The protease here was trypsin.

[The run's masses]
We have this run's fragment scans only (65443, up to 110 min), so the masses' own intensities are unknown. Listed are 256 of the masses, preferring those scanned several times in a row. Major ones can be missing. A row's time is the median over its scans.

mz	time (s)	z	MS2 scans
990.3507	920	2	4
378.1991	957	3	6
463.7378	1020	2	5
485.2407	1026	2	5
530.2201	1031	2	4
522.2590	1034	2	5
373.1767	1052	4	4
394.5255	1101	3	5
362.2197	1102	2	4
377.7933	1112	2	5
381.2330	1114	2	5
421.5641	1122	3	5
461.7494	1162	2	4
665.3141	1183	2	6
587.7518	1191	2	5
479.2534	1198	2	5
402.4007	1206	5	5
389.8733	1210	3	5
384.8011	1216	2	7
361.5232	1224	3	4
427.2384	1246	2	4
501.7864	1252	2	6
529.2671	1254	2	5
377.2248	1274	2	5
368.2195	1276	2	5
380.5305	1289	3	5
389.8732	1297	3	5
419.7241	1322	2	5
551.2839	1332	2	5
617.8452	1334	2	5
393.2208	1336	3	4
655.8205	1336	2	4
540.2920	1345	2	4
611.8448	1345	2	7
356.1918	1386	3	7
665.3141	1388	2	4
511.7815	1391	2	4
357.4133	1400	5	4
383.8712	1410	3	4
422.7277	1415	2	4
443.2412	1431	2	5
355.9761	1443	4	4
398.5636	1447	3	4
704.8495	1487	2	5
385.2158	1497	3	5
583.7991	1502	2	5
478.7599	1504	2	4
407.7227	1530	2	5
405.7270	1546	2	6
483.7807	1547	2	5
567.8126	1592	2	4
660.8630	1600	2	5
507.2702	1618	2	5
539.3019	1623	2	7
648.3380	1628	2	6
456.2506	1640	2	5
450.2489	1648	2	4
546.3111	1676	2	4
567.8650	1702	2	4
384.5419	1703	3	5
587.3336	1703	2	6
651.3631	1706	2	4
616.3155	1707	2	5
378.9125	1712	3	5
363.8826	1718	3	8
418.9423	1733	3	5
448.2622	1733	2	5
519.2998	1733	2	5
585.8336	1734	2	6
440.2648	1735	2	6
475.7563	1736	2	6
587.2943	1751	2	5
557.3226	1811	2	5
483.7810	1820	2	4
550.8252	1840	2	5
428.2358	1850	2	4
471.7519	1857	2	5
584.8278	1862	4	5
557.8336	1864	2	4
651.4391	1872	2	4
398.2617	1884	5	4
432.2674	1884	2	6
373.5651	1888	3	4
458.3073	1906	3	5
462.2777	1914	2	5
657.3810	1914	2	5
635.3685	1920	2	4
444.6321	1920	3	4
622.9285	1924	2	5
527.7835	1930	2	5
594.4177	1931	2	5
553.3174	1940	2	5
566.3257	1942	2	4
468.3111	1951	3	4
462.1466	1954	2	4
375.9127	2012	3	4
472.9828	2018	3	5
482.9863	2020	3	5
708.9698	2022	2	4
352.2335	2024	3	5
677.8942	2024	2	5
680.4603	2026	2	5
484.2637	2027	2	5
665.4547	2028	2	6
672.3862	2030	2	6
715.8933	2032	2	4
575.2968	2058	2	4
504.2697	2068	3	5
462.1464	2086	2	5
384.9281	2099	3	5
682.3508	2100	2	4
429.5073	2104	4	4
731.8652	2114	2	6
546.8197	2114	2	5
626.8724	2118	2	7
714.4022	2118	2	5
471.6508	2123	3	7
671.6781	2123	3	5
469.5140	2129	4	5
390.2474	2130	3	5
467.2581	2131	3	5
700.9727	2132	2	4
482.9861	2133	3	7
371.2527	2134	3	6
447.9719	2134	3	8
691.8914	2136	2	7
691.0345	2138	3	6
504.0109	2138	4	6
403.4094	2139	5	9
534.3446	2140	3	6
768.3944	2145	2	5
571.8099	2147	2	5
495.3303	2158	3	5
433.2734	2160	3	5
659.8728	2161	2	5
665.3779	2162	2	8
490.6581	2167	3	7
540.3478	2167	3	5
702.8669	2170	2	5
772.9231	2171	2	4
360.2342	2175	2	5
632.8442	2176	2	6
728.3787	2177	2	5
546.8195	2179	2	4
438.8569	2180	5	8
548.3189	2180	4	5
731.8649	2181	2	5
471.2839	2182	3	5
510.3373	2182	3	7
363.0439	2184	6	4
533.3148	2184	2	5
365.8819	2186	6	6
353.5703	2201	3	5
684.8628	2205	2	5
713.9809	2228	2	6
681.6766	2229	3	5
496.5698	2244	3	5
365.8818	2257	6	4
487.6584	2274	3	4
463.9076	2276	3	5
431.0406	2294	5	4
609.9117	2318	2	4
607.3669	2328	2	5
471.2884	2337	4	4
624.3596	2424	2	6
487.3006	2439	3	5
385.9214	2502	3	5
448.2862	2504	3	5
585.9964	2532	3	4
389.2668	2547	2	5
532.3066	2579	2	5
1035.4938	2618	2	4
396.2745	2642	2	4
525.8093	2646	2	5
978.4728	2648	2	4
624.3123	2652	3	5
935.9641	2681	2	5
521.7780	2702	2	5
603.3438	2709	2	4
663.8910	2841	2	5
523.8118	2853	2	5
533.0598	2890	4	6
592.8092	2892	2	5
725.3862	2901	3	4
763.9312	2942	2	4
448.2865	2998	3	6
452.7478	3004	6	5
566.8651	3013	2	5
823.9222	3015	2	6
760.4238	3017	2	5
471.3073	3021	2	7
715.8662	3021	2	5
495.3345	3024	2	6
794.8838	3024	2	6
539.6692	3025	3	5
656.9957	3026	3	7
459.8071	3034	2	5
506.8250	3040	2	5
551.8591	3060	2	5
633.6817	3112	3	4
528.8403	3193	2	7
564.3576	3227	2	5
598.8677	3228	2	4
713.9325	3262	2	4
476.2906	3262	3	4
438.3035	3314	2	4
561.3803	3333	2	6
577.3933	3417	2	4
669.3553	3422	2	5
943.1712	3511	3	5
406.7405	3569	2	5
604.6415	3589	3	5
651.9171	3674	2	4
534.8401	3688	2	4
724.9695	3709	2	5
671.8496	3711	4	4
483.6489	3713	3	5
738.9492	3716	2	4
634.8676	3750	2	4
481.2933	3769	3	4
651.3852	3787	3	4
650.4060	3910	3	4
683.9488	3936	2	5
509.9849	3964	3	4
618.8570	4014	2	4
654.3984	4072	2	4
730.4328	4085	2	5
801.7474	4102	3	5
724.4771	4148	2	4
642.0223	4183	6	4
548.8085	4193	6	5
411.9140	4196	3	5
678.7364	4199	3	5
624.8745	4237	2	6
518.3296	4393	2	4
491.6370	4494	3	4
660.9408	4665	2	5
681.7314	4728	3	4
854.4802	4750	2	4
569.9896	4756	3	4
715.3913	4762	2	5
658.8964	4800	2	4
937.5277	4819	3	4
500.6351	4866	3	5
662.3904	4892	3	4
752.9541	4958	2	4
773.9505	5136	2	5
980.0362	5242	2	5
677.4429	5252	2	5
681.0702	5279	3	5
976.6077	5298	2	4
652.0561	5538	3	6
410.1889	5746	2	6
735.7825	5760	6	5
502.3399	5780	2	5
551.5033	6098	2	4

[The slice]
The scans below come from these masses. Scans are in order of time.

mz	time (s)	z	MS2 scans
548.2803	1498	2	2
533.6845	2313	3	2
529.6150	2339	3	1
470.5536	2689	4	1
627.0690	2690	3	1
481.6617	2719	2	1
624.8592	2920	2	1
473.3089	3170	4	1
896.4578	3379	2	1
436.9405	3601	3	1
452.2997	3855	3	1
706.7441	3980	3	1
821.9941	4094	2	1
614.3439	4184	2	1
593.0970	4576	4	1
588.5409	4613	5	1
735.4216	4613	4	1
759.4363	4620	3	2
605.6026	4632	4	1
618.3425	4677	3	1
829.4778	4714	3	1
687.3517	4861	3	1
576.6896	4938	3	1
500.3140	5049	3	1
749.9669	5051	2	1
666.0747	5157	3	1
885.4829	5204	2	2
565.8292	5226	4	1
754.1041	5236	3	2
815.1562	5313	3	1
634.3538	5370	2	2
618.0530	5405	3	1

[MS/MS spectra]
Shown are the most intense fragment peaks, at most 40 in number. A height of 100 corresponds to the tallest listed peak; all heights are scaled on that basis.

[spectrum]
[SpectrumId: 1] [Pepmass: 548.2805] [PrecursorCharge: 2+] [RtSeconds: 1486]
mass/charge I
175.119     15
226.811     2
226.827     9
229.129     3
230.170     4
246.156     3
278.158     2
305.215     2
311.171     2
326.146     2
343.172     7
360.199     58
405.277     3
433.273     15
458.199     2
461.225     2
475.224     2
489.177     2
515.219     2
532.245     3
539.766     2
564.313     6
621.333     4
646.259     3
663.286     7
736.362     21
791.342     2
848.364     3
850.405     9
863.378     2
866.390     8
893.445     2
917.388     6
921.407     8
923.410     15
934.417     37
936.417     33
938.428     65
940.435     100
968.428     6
Sequence: [TMTpro]-QMGDNAR (confidence 99%)
Annotated peaks:
360.20  y3
736.36  b4
175.12  y1
433.27  b1
850.41  b5
663.29  y6
343.17  y3-NH3
564.31  b2
621.33  b3
246.16  y2
405.28  a1
532.25  y5
646.26  y6-NH3
229.13  y2-NH3
458.20  y4-NH3
539.77  prec-NH3++
305.22  cleaved tag
515.22  y5-NH3
475.22  y4

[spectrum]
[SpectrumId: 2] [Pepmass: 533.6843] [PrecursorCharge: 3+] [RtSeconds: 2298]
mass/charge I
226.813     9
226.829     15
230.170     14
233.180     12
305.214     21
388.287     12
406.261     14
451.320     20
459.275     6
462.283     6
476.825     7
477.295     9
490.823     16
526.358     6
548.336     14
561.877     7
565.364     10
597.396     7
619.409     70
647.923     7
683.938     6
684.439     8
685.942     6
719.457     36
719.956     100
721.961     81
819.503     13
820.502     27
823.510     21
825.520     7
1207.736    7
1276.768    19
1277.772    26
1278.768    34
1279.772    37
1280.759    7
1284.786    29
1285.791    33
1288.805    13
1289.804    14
Sequence: [TMTpro]-TAAK[TMTpro]PAK[TMTpro] (confidence 99%)
Annotated peaks:
619.41  y3
305.21  cleaved tag
451.32  y1
490.82  b4++
548.34  b3
406.26  b1
477.30  b2
561.88  y5++
597.40  y6++
526.36  y4++

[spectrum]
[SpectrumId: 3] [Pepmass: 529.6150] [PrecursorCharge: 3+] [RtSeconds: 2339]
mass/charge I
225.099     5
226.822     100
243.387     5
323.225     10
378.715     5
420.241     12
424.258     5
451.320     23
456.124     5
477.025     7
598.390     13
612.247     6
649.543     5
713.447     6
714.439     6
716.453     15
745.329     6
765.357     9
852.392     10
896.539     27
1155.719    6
Sequence: [TMTpro]-DESESHFK[TMTpro] (confidence 95%)
Annotated peaks:
451.32  y1
598.39  y2
420.24  b1
852.39  b5
765.36  b4

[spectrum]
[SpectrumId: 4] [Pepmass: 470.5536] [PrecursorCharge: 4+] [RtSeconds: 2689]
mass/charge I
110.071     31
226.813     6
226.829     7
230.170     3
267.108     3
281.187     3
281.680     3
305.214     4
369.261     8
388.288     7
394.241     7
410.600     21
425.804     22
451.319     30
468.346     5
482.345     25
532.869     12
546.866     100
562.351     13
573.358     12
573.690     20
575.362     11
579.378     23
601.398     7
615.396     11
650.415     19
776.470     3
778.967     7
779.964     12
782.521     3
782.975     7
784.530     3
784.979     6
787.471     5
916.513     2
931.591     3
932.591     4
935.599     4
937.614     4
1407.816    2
Sequence: [TMTpro]-K[TMTpro]LIEHAQK[TMTpro] (confidence 99%)
Annotated peaks:
546.87  b4++
110.07  imm H
451.32  y1
482.35  b3++
579.38  y2
425.80  b2++
410.60  b5+++
650.42  y3
562.35  y2-NH3
615.40  b5++
369.26  b1++
394.24  y4++
787.47  y4
305.21  cleaved tag
267.11  internal EH
281.68  y2-NH3++
916.51  y5

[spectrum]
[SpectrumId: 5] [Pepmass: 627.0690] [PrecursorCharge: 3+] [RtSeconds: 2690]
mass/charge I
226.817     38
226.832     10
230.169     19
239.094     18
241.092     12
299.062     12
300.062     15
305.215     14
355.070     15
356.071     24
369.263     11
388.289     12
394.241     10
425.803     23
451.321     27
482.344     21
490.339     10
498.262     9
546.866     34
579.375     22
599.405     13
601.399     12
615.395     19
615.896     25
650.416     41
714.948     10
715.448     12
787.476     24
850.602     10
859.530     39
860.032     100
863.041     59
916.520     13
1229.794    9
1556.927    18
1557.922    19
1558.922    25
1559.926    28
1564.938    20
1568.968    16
Same neutral mass as scan 4, in a different charge state and at about the same time. Shared peaks include that scan's b4++, b5++, y1, y2, y3, y4, y4++ and y5.
Sequence: [TMTpro]-K[TMTpro]LIEHAQK[TMTpro] (confidence 99%)
Annotated peaks:
650.42  y3
546.87  b4++
451.32  y1
615.90  b5++ isotope
787.48  y4
425.80  b2++
579.38  y2
482.34  b3++
615.40  b5++
305.22  cleaved tag
916.52  y5
715.45  b7++ isotope
369.26  b1++
394.24  y4++
714.95  b7++
850.60  b2
1229.79  b5

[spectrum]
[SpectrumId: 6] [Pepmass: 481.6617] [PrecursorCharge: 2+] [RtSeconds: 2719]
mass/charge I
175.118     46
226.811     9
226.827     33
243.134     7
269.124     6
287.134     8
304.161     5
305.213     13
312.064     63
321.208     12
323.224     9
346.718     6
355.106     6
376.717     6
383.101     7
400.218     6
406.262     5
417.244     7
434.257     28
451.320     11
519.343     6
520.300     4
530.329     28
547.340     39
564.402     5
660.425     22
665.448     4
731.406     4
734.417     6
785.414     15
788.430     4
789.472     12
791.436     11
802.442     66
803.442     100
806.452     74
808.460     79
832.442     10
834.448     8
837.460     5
Sequence: unknown

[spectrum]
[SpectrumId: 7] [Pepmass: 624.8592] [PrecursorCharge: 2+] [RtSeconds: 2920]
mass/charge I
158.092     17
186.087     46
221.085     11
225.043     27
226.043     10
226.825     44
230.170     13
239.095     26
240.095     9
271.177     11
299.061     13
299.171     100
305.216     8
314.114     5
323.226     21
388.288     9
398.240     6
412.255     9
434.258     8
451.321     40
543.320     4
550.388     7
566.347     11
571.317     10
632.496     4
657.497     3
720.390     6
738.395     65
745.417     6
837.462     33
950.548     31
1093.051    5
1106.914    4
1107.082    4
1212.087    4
Sequence: NAILVDGDK[TMTpro] (confidence 99%)
Annotated peaks:
299.17  b3
738.40  y4
186.09  b2
451.32  y1
837.46  y5
950.55  y6
158.09  a2
566.35  y2
271.18  a3
412.26  b4
305.22  cleaved tag
720.39  y4-H2O

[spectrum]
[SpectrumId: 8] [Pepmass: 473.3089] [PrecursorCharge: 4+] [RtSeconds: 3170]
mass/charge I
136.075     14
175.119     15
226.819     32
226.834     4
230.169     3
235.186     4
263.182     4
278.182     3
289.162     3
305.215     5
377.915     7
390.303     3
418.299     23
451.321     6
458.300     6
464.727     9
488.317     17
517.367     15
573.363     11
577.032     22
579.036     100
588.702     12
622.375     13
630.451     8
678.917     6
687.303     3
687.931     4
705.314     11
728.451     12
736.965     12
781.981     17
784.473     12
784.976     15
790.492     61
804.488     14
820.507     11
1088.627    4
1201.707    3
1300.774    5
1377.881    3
Sequence: [TMTpro]-IVIERPAK[TMTpro]SIR (confidence 99%)
Annotated peaks:
418.30  b1
488.32  y6++
517.37  b2
175.12  y1
622.38  y8-NH3++
736.97  y10++
728.45  y10-NH3++
630.45  b3
377.92  y7+++
678.92  y9-NH3++
458.30  b5++
305.22  cleaved tag
390.30  a1

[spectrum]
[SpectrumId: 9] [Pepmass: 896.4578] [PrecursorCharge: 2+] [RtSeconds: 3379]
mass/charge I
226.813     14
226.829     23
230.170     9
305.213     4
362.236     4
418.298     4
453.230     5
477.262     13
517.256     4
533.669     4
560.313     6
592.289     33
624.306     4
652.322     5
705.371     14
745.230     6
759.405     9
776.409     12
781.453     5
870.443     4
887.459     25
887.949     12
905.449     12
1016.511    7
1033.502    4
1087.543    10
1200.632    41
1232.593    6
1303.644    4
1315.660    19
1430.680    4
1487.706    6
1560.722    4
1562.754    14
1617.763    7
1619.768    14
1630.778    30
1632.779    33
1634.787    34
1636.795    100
Sequence: [TMTpro]-GDDLAEQAQALSNR (confidence 99%)
Annotated peaks:
1200.63  y11
592.29  b3
887.46  y8
1315.66  y12
705.37  b4
477.26  b2
776.41  b5
905.45  b6
887.95  prec-NH3++
1087.54  y10
759.41  y7
1016.51  y9
1232.59  b9
560.31  y5
870.44  y8-NH3
305.21  cleaved tag
1303.64  b10
1033.50  b7
1430.68  y13
362.24  b1

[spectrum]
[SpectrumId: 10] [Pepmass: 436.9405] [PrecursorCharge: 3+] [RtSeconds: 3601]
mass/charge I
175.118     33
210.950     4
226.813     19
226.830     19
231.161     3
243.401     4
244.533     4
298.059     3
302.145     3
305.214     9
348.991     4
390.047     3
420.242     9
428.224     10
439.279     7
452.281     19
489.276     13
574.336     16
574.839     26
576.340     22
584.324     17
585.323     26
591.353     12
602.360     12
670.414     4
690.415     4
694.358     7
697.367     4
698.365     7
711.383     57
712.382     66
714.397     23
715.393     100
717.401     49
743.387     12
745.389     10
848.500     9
Sequence: [TMTpro]-RFVIGLGSR (confidence 90%)
Annotated peaks:
175.12  y1
489.28  y5
591.35  b2-NH3
602.36  y6
848.50  y8
305.21  cleaved tag
439.28  b5++
231.16  b1++
302.15  y3-NH3

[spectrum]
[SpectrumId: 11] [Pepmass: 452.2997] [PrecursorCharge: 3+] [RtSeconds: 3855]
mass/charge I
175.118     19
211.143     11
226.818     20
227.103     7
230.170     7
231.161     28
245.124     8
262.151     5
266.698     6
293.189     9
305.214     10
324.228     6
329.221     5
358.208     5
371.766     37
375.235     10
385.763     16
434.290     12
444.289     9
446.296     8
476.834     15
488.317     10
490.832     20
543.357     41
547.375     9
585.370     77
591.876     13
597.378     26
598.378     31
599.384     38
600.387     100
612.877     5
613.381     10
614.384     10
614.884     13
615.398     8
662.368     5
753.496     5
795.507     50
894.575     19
Sequence: [TMTpro]-RVPIPIISR (confidence 99%)
Annotated peaks:
585.37  y5
795.51  y7
543.36  b2-NH3
231.16  b1++
490.83  b6++
175.12  y1
894.58  y8
385.76  b4++
434.29  b5++
211.14  internal PI
375.24  y3
488.32  y4
305.21  cleaved tag
293.19  y5++
547.38  b7++
245.12  y2-NH3
446.30  prec-H2O+++
324.23  internal IPI
753.50  b4-NH3
329.22  b3++
358.21  y3-NH3
262.15  y2

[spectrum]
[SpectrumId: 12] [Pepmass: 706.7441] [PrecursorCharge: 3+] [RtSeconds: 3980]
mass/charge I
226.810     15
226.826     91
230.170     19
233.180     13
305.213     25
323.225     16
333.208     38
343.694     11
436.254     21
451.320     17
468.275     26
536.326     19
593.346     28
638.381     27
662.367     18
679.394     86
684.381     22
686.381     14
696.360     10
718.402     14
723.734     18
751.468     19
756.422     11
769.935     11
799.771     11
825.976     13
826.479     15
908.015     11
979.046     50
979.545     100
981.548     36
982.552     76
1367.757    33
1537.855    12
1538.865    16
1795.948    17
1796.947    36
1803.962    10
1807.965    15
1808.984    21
Sequence: [TMTpro]-YLGLPSEK[TMTpro]VYANR (confidence 90%)
Annotated peaks:
1367.76  y9
638.38  b3
468.28  b1
305.21  cleaved tag
684.38  y9++
751.47  b4
1538.87  y11 isotope
826.48  y12++ isotope
825.98  y12++
1537.86  y11

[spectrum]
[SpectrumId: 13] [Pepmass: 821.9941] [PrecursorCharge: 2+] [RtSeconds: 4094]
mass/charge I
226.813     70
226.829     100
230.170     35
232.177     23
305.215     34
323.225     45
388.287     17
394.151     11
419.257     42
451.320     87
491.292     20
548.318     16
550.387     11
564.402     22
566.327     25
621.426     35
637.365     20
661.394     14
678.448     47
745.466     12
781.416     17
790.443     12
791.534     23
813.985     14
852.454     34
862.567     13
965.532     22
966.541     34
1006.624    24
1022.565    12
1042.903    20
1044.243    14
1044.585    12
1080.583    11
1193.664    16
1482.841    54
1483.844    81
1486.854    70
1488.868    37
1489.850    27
Sequence: [TMTpro]-NFAGSAIGGLK[TMTpro] (confidence 99%)
Annotated peaks:
451.32  y1
678.45  y4
419.26  b1
621.43  y3
852.45  b6
305.22  cleaved tag
566.33  b2
1006.62  y8
791.53  y5
965.53  b7
564.40  y2
637.37  b3
781.42  b5
548.32  b2-H2O
862.57  y6
1022.57  b8

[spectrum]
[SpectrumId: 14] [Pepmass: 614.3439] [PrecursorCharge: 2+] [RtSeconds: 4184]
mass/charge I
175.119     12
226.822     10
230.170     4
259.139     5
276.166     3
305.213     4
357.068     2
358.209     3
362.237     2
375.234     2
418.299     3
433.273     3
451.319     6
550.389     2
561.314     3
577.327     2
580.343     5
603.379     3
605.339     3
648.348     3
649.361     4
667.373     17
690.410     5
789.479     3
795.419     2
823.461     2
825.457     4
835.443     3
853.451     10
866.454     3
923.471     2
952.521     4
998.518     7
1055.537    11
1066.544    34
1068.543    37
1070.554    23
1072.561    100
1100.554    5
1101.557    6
Sequence: [TMTpro]-GAFSWVTR (confidence 99%)
Annotated peaks:
667.37  b4
175.12  y1
853.45  b5
580.34  b3
259.14  y2-NH3
825.46  a5
952.52  b6
649.36  b4-H2O
305.21  cleaved tag
605.34  prec-H2O++
276.17  y2
561.31  y4
648.35  y5
433.27  b2
866.45  y7
835.44  b5-H2O
358.21  y3-NH3
375.23  y3
795.42  y6
362.24  b1

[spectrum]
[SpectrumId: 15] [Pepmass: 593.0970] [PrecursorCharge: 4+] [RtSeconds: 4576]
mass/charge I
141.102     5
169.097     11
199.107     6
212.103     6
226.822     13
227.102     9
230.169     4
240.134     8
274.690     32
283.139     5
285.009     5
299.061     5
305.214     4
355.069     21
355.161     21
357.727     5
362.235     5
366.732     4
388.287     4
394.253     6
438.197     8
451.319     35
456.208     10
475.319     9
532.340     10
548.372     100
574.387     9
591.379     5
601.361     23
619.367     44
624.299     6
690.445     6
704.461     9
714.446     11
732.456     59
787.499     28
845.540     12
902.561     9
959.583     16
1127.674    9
Sequence: [TMTpro]-GLGSLLGGPAPEQTPAAPK[TMTpro] (confidence 99%)
Annotated peaks:
548.37  y2
732.46  b5
619.37  b4
451.32  y1
274.69  y2++
787.50  y5
601.36  b4-H2O
355.16  internal PEQ
959.58  b8
845.54  b6
714.45  b5-H2O
169.10  internal PA
532.34  b3
456.21  internal PEQT
704.46  a5
902.56  b7
475.32  b2
227.10  internal PE
1127.67  b10
240.13  internal PAA
690.45  y4
394.25  y5++
624.30  internal PAPEQT
212.10  internal GGP
199.11  internal TP
591.38  a4
141.10  internal PA-CO
283.14  internal GGPA
362.24  b1
305.21  cleaved tag

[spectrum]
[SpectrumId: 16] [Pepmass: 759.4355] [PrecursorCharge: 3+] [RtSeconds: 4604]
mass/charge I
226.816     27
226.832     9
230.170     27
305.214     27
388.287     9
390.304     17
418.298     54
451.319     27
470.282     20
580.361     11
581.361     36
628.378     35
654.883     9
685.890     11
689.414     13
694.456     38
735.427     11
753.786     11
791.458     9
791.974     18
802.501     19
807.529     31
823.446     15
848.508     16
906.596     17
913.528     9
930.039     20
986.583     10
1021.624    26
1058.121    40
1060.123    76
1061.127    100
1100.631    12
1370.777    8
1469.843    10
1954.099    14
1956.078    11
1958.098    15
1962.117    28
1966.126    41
Sequence: [TMTpro]-AAEIIHIGQAIM[Oxidation]EQK[TMTpro] (confidence 90%)
Annotated peaks:
451.32  y1
305.21  cleaved tag
470.28  b6++
802.50  b5
689.41  b4
791.46  y4-CH4SO
654.88  b10++
Further peaks fit a co-eluting peptide: [TMTpro]-LYLIVDK[TMTpro]ENEK[TMTpro], 3+, precursor 759.46. Ions: y2 580.36, b2 581.36, b4 807.53, y4 823.45, b5 906.60, b6 1021.62, y6 1370.78, y7 1469.84

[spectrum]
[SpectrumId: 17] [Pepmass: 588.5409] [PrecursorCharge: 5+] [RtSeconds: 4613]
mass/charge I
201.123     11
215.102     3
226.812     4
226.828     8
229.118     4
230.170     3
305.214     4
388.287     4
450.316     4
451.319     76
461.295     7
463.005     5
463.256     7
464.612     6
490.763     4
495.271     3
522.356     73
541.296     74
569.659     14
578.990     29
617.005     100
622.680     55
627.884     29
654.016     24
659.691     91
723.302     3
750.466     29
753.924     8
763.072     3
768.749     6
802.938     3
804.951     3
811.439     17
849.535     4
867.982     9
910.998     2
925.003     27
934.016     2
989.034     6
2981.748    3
Sequence: [TMTpro]-SFIIRPVHHDDLNQLVDLAK[TMTpro] (confidence 99%)
Annotated peaks:
617.01  b13+++
659.69  b14+++
451.32  y1
541.30  b11+++
522.36  y2
578.99  b12+++
627.88  b8++
750.47  y4
925.00  b13++
811.44  b11++
201.12  internal DL-CO
867.98  b12++
753.92  b10++
461.30  b5++
768.75  b17+++
989.03  b14++
464.61  b9+++
849.54  y5
305.21  cleaved tag
229.12  internal DL
215.10  internal VD

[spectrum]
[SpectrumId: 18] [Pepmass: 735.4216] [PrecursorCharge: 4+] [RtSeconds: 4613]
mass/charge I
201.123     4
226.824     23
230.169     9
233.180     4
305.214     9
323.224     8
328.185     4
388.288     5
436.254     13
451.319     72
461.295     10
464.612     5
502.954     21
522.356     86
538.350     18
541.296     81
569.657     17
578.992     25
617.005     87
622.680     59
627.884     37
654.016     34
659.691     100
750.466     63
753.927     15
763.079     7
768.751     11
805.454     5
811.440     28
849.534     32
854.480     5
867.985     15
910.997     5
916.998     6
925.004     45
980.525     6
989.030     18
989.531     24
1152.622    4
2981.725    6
The same neutral mass as scan 17, in a different charge state and at about the same time. Shared peaks include scan 17's b13+++, b14++, b14+++, b17+++, y1, y2, y4 and y5.
Sequence: [TMTpro]-SFIIRPVHHDDLNQLVDLAK[TMTpro] (confidence 99%)
Annotated peaks:
659.69  b14+++
617.01  b13+++
522.36  y2
541.30  b11+++
451.32  y1
750.47  y4
925.00  b13++
627.88  b8++
849.53  y5
811.44  b11++
578.99  b12+++
989.53  b14++ isotope
502.95  b10+++
989.03  b14++
753.93  b10++
867.99  b12++
768.75  b17+++
461.30  b5++
305.21  cleaved tag
980.53  b14-NH3++
464.61  b9+++
328.19  internal LVD
1152.62  b17++

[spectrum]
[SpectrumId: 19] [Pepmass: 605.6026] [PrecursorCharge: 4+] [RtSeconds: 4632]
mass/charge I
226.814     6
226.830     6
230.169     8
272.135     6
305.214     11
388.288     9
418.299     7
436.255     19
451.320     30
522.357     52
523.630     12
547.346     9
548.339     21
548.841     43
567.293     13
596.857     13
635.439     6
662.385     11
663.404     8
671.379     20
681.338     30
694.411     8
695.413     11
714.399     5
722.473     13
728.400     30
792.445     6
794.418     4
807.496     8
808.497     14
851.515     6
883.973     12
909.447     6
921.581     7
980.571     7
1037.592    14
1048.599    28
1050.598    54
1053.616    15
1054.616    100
Sequence: [TMTpro]-MMNLDK[TMTpro]NLESIAK[TMTpro] (confidence 99%)
Annotated peaks:
522.36  y2
451.32  y1
728.40  b7++
681.34  b3
671.38  b6++
436.26  b1
722.47  y4
567.29  b2
883.97  b10-H2O++
305.21  cleaved tag
851.52  y5
635.44  y3
909.45  b5
794.42  b4

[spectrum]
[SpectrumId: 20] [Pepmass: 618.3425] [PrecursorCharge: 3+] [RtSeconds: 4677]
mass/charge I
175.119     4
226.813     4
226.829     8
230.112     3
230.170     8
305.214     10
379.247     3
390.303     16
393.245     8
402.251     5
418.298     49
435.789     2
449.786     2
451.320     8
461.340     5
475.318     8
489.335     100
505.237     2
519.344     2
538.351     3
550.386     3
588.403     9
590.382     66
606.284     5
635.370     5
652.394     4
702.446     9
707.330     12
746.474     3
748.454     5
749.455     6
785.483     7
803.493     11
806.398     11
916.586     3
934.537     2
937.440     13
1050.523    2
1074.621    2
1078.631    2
Sequence: [TMTpro]-LGLNTLMVTTNTDR (confidence 99%)
Annotated peaks:
418.30  b1
390.30  a1
937.44  y8
707.33  y6
806.40  y7
803.49  b5
305.21  cleaved tag
702.45  b4
588.40  b3
475.32  b2
785.48  b5-H2O
606.28  y5
175.12  y1
505.24  y4
1050.52  y9

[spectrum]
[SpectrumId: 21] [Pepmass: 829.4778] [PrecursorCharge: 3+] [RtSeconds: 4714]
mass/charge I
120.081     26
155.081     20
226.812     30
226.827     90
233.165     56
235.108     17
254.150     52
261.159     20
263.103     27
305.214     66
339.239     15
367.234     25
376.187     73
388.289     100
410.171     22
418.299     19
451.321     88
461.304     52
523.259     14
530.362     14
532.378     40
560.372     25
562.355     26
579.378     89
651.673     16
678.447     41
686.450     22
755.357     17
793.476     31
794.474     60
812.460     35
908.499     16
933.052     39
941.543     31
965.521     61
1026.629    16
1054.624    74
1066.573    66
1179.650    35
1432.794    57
Sequence: IFDFVK[TMTpro]PGVITGDDVQK[TMTpro] (confidence 99%)
Annotated peaks:
579.38  y2
451.32  y1
1054.62  b6
376.19  b3
1066.57  y7
305.21  cleaved tag
965.52  y6
794.47  internal DFVK[TMTpro]
1432.79  y11
233.17  a2
254.15  internal PGV
678.45  y3
532.38  internal VK[TMTpro]
933.05  y12++
1179.65  y8
793.48  y4
263.10  internal FD
120.08  imm F
562.36  y2-NH3
367.23  internal PGVI
686.45  internal VK[TMTpro]PG
410.17  internal FDF
155.08  internal PG
261.16  b2
235.11  internal FD-CO
1026.63  a6
908.50  y5
523.26  b4
530.36  internal K[TMTpro]P

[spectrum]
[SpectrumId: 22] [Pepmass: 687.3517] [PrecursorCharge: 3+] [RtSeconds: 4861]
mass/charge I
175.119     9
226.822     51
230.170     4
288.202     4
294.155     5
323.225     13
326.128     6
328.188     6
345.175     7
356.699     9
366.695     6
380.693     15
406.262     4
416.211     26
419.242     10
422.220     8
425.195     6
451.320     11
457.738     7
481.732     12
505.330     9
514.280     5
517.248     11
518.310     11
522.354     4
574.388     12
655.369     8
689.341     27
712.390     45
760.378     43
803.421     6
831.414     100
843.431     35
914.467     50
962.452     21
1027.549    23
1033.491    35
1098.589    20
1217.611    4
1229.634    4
Sequence: [TMTpro]-Q[Ammonia-loss]GTDAAMALAMGHVMLR (confidence 70%)
Annotated peaks:
831.41  b6
914.47  y8
712.39  y6
760.38  b5
843.43  y7
1033.49  b8
689.34  b4
1027.55  y9
962.45  b7
1098.59  y10
518.31  y4
419.24  y3
175.12  y1
356.70  y6++
655.37  y5
422.22  y7++
457.74  y8++
326.13  internal MGH
803.42  a6
425.20  internal MGHV
328.19  y5++
294.16  internal GHV
514.28  y9++
1229.63  y11
288.20  y2
1217.61  b10

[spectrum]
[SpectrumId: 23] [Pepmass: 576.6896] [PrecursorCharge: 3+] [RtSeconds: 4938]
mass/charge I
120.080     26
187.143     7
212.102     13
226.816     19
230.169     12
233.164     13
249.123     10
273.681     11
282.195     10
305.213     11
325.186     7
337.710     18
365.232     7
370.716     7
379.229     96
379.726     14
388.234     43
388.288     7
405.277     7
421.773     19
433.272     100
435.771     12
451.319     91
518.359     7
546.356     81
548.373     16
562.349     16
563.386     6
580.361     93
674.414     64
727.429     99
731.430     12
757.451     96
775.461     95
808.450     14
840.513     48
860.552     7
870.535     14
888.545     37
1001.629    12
Sequence: [TMTpro]-QLQTILFEK[TMTpro] (confidence 99%)
Annotated peaks:
433.27  b1
727.43  y3
757.45  b4-H2O
775.46  b4
580.36  y2
451.32  y1
546.36  b2
674.41  b3
840.51  y4
888.55  b5
120.08  imm F
562.35  y2-H2O
870.54  b5-H2O
1001.63  b6
305.21  cleaved tag
405.28  a1
518.36  a2
860.55  a5

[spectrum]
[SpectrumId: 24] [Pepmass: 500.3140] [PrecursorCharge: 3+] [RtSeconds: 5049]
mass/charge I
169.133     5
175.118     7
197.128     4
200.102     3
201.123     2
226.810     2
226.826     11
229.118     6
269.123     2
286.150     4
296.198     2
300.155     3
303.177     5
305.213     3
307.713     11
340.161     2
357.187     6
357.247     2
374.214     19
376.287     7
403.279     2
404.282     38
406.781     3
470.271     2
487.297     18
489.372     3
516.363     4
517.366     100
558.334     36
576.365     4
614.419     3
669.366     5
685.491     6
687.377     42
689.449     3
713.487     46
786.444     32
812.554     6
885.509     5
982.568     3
Sequence: [TMTpro]-VIPVVEAIAQR (confidence 99%)
Annotated peaks:
517.37  b2
713.49  b4
687.38  y6
404.28  b1
558.33  y5
786.44  y7
374.21  y3
487.30  y4
175.12  y1
376.29  a1
812.55  b5
685.49  a4
357.19  y3-NH3
229.12  internal VE
885.51  y8
169.13  internal PV-CO
303.18  y2
669.37  y6-H2O
286.15  y2-NH3
197.13  internal PV
305.21  cleaved tag
300.16  internal VEA
614.42  b3
200.10  internal AQ
489.37  a2
982.57  y9
201.12  internal VE-CO
296.20  internal PVV
470.27  y4-NH3

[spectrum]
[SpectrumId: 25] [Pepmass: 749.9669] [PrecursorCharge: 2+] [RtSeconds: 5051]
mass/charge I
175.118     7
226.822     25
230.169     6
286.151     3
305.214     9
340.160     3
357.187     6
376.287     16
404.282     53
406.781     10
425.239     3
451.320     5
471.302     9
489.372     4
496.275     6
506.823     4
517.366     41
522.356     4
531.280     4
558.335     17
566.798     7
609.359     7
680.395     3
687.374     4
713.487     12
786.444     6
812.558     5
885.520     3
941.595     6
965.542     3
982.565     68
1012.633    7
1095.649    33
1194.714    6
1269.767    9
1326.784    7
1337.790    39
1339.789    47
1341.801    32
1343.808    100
Same neutral mass as scan 24, in a different charge state and at about the same time. Shared peaks include that scan's b4, b5, y1, y5, y6, y7, y8 and y9.
Sequence: [TMTpro]-VIPVVEAIAQR (confidence 99%)
Annotated peaks:
982.57  y9
404.28  b1
517.37  b2
1095.65  y10
558.34  y5
376.29  a1
713.49  b4
305.21  cleaved tag
609.36  internal PVVEAI
1012.63  b7
175.12  y1
496.28  internal PVVEA
941.60  b6
357.19  y3-NH3
786.44  y7
812.56  b5
687.37  y6
489.37  a2
425.24  internal PVVE
965.54  y9-NH3
885.52  y8
286.15  y2-NH3

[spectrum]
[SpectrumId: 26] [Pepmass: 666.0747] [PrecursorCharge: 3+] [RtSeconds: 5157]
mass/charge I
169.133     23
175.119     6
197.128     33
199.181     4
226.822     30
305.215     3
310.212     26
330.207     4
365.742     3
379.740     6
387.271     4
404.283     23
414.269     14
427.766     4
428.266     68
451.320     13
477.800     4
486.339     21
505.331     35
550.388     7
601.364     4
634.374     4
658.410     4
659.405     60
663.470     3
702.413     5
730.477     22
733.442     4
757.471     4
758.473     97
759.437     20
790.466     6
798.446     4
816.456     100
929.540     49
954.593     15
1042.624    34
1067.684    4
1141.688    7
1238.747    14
Sequence: [TMTpro]-VTPGVPVLIGGTDVVLR (confidence 99%)
Annotated peaks:
816.46  y8
758.47  b5
659.41  b4
929.54  y9
505.33  b2
1042.62  y10
197.13  internal VP
310.21  internal PVL
169.13  internal VP-CO
404.28  b1
730.48  a5
486.34  y4
759.44  y7
954.59  b7
1238.75  y12
1141.69  y11
175.12  y1
702.41  y6
798.45  y8-H2O
1067.68  b8
601.36  y5
387.27  y3
305.22  cleaved tag

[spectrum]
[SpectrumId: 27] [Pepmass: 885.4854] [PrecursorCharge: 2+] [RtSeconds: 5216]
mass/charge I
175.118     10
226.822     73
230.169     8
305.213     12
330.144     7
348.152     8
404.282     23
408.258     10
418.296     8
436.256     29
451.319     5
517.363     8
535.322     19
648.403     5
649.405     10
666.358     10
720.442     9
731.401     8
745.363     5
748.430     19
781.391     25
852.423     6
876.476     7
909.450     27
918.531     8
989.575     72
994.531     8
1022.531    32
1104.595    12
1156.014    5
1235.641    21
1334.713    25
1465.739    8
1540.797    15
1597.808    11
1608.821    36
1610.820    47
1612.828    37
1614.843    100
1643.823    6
Sequence: [TMTpro]-MVMDAGLPYSILR (confidence 99%)
Annotated peaks:
989.58  y9
1022.53  b7
436.26  b1
909.45  b6
781.39  b4
1334.71  y12
1235.64  y11
535.32  b2
748.43  y6
1104.60  y10
305.21  cleaved tag
175.12  y1
666.36  b3
408.26  a1
348.15  internal PYS
731.40  y6-NH3
918.53  y8
994.53  a7
876.48  prec-H2O++
330.14  internal PYS-H2O
852.42  b5

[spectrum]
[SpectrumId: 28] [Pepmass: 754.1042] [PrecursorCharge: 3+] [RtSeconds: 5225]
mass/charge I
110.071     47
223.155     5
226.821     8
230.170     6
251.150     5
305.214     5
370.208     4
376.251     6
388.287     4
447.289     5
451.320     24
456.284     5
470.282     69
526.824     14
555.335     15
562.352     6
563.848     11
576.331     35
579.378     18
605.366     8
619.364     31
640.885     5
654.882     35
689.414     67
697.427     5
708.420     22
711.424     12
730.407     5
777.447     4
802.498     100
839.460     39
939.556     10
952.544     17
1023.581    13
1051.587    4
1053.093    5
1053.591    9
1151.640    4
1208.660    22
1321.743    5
Compared with scan 16, the neutral mass is about 15.99 Da lighter. Shared peaks include scan 16's b4, b5, b6++, b10++ and y1.
Sequence: [TMTpro]-AAEIIHIGQAIMEQK[TMTpro] (confidence 99%)
Annotated peaks:
802.50  b5
470.28  b6++
689.41  b4
110.07  imm H
839.46  y4
576.33  b3
654.88  b10++
619.36  b9++
451.32  y1
1208.66  y8
708.42  y3
579.38  y2
952.54  y5
555.34  b8++
526.82  b7++
1023.58  y6
711.42  b11++
939.56  b6
376.25  b1
562.35  y2-NH3
251.15  internal IH
223.16  internal IH-CO
1321.74  y9
447.29  b2
305.21  cleaved tag
370.21  internal IGQA
777.45  y11-H2O++
1151.64  y7

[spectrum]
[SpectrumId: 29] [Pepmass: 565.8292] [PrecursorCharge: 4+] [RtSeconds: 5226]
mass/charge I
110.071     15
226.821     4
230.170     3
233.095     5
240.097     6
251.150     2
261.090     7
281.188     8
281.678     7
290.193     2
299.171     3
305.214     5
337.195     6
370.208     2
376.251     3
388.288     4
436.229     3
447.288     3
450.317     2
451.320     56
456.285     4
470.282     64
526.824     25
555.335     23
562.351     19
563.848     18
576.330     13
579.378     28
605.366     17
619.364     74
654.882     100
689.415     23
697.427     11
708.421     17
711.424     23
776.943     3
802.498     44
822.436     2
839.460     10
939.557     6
The same neutral mass as scan 28, in a different charge state and at about the same time. The peaks in common include scan 28's b8++, b9++, b10++, b11++, y1, y2, y3 and y4.
Sequence: [TMTpro]-AAEIIHIGQAIMEQK[TMTpro] (confidence 99%)
Annotated peaks:
654.88  b10++
619.36  b9++
470.28  b6++
451.32  y1
802.50  b5
579.38  y2
526.82  b7++
689.42  b4
711.42  b11++
555.34  b8++
562.35  y2-NH3
708.42  y3
110.07  imm H
576.33  b3
839.46  y4
261.09  internal ME
281.68  y2-NH3++
939.56  b6
305.21  cleaved tag
233.10  internal ME-CO
776.94  b12++
447.29  b2
436.23  internal HIGQ
376.25  b1
299.17  internal IGQ
370.21  internal IGQA
822.44  y4-NH3
290.19  y2++
251.15  internal IH

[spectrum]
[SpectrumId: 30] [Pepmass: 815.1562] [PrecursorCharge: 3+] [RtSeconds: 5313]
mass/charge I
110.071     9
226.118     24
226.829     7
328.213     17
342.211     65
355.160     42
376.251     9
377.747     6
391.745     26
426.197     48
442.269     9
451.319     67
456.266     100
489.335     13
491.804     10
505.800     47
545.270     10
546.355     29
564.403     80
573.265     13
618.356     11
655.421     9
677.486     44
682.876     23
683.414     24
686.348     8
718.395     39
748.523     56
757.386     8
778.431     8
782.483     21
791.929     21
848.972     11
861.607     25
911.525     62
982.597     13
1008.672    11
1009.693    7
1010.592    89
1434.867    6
Sequence: [TMTpro]-AIGHVEVPQEAFLAILK[TMTpro] (confidence 99%)
Annotated peaks:
456.27  b6++
1010.59  b7
564.40  y2
451.32  y1
342.21  b4++
911.53  b6
748.52  y4
426.20  internal PQEA
505.80  b7++
677.49  y3
355.16  internal PQE
718.40  b11++
546.36  b3
391.75  b5++
861.61  y5
226.12  internal PQ
683.41  b4
682.88  b10++
791.93  b12++
782.48  b5
489.34  b2
573.27  internal PQEAF
982.60  a7
618.36  b9++
1008.67  y6
376.25  b1
110.07  imm H
655.42  a4
686.35  internal PQEAFL

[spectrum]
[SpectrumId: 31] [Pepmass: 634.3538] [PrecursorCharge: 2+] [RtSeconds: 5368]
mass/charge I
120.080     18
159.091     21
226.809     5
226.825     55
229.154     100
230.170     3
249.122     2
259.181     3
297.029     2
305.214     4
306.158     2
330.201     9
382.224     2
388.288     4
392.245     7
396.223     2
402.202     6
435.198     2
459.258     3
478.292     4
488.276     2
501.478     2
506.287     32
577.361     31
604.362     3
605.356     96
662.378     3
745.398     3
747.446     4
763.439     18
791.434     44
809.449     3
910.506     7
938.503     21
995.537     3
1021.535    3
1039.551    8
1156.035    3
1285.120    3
Sequence: [TMTpro]-SNVWFTPL (confidence 99%)
Annotated peaks:
229.15  y2
605.36  b3
791.43  b4
506.29  b2
577.36  a3
159.09  imm W
938.50  b5
763.44  a4
120.08  imm F
330.20  y3
1039.55  b6
910.51  a5
392.25  b1
305.21  cleaved tag
478.29  a2
1021.54  b6-H2O
459.26  y4-H2O
435.20  internal WFT
488.28  b2-H2O
249.12  internal FT

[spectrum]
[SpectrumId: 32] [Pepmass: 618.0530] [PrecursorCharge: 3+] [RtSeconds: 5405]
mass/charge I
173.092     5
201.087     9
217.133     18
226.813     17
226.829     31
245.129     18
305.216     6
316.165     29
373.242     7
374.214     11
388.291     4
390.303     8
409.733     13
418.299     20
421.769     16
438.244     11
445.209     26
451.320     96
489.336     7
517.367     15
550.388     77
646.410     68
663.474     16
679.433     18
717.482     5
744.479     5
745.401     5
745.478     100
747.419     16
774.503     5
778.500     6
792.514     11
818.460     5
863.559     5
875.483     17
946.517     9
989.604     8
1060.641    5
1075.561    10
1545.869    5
Sequence: [TMTpro]-IVQ[Deamidated]VPFAELVK[TMTpro] (confidence 99%)
Annotated peaks:
745.48  b4
451.32  y1
550.39  y2
646.41  b3
316.17  internal PFA
445.21  internal PFAE
418.30  b1
217.13  internal PF-CO
245.13  internal PF
663.47  y3
517.37  b2
792.51  y4
201.09  internal AE
390.30  a1
989.60  b6
305.22  cleaved tag
863.56  y5
173.09  internal AE-CO
1060.64  b7
774.50  y4-H2O
717.48  a4

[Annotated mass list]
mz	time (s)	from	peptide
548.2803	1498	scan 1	[TMTpro]-QMGDNAR
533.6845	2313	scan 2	[TMTpro]-TAAK[TMTpro]PAK[TMTpro]
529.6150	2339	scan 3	[TMTpro]-DESESHFK[TMTpro]
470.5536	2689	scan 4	[TMTpro]-K[TMTpro]LIEHAQK[TMTpro]
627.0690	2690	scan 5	[TMTpro]-K[TMTpro]LIEHAQK[TMTpro]
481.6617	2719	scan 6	unlabelled
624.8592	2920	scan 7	NAILVDGDK[TMTpro]
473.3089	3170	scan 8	[TMTpro]-IVIERPAK[TMTpro]SIR
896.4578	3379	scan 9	[TMTpro]-GDDLAEQAQALSNR
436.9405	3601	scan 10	[TMTpro]-RFVIGLGSR
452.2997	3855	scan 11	[TMTpro]-RVPIPIISR
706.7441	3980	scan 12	[TMTpro]-YLGLPSEK[TMTpro]VYANR
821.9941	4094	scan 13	[TMTpro]-NFAGSAIGGLK[TMTpro]
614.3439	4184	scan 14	[TMTpro]-GAFSWVTR
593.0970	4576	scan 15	[TMTpro]-GLGSLLGGPAPEQTPAAPK[TMTpro]
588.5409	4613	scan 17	[TMTpro]-SFIIRPVHHDDLNQLVDLAK[TMTpro]
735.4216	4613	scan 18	[TMTpro]-SFIIRPVHHDDLNQLVDLAK[TMTpro]
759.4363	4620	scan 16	[TMTpro]-AAEIIHIGQAIM[Oxidation]EQK[TMTpro]
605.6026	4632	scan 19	[TMTpro]-MMNLDK[TMTpro]NLESIAK[TMTpro]
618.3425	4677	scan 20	[TMTpro]-LGLNTLMVTTNTDR
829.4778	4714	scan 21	IFDFVK[TMTpro]PGVITGDDVQK[TMTpro]
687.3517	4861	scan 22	[TMTpro]-Q[Ammonia-loss]GTDAAMALAMGHVMLR (uncertain)
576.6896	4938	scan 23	[TMTpro]-QLQTILFEK[TMTpro]
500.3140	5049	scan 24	[TMTpro]-VIPVVEAIAQR
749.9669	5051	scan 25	[TMTpro]-VIPVVEAIAQR
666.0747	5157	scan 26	[TMTpro]-VTPGVPVLIGGTDVVLR
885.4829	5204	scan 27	[TMTpro]-MVMDAGLPYSILR
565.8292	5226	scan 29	[TMTpro]-AAEIIHIGQAIMEQK[TMTpro]
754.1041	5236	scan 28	[TMTpro]-AAEIIHIGQAIMEQK[TMTpro]
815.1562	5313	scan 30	[TMTpro]-AIGHVEVPQEAFLAILK[TMTpro]
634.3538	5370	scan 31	[TMTpro]-SNVWFTPL
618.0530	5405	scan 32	[TMTpro]-IVQ[Deamidated]VPFAELVK[TMTpro]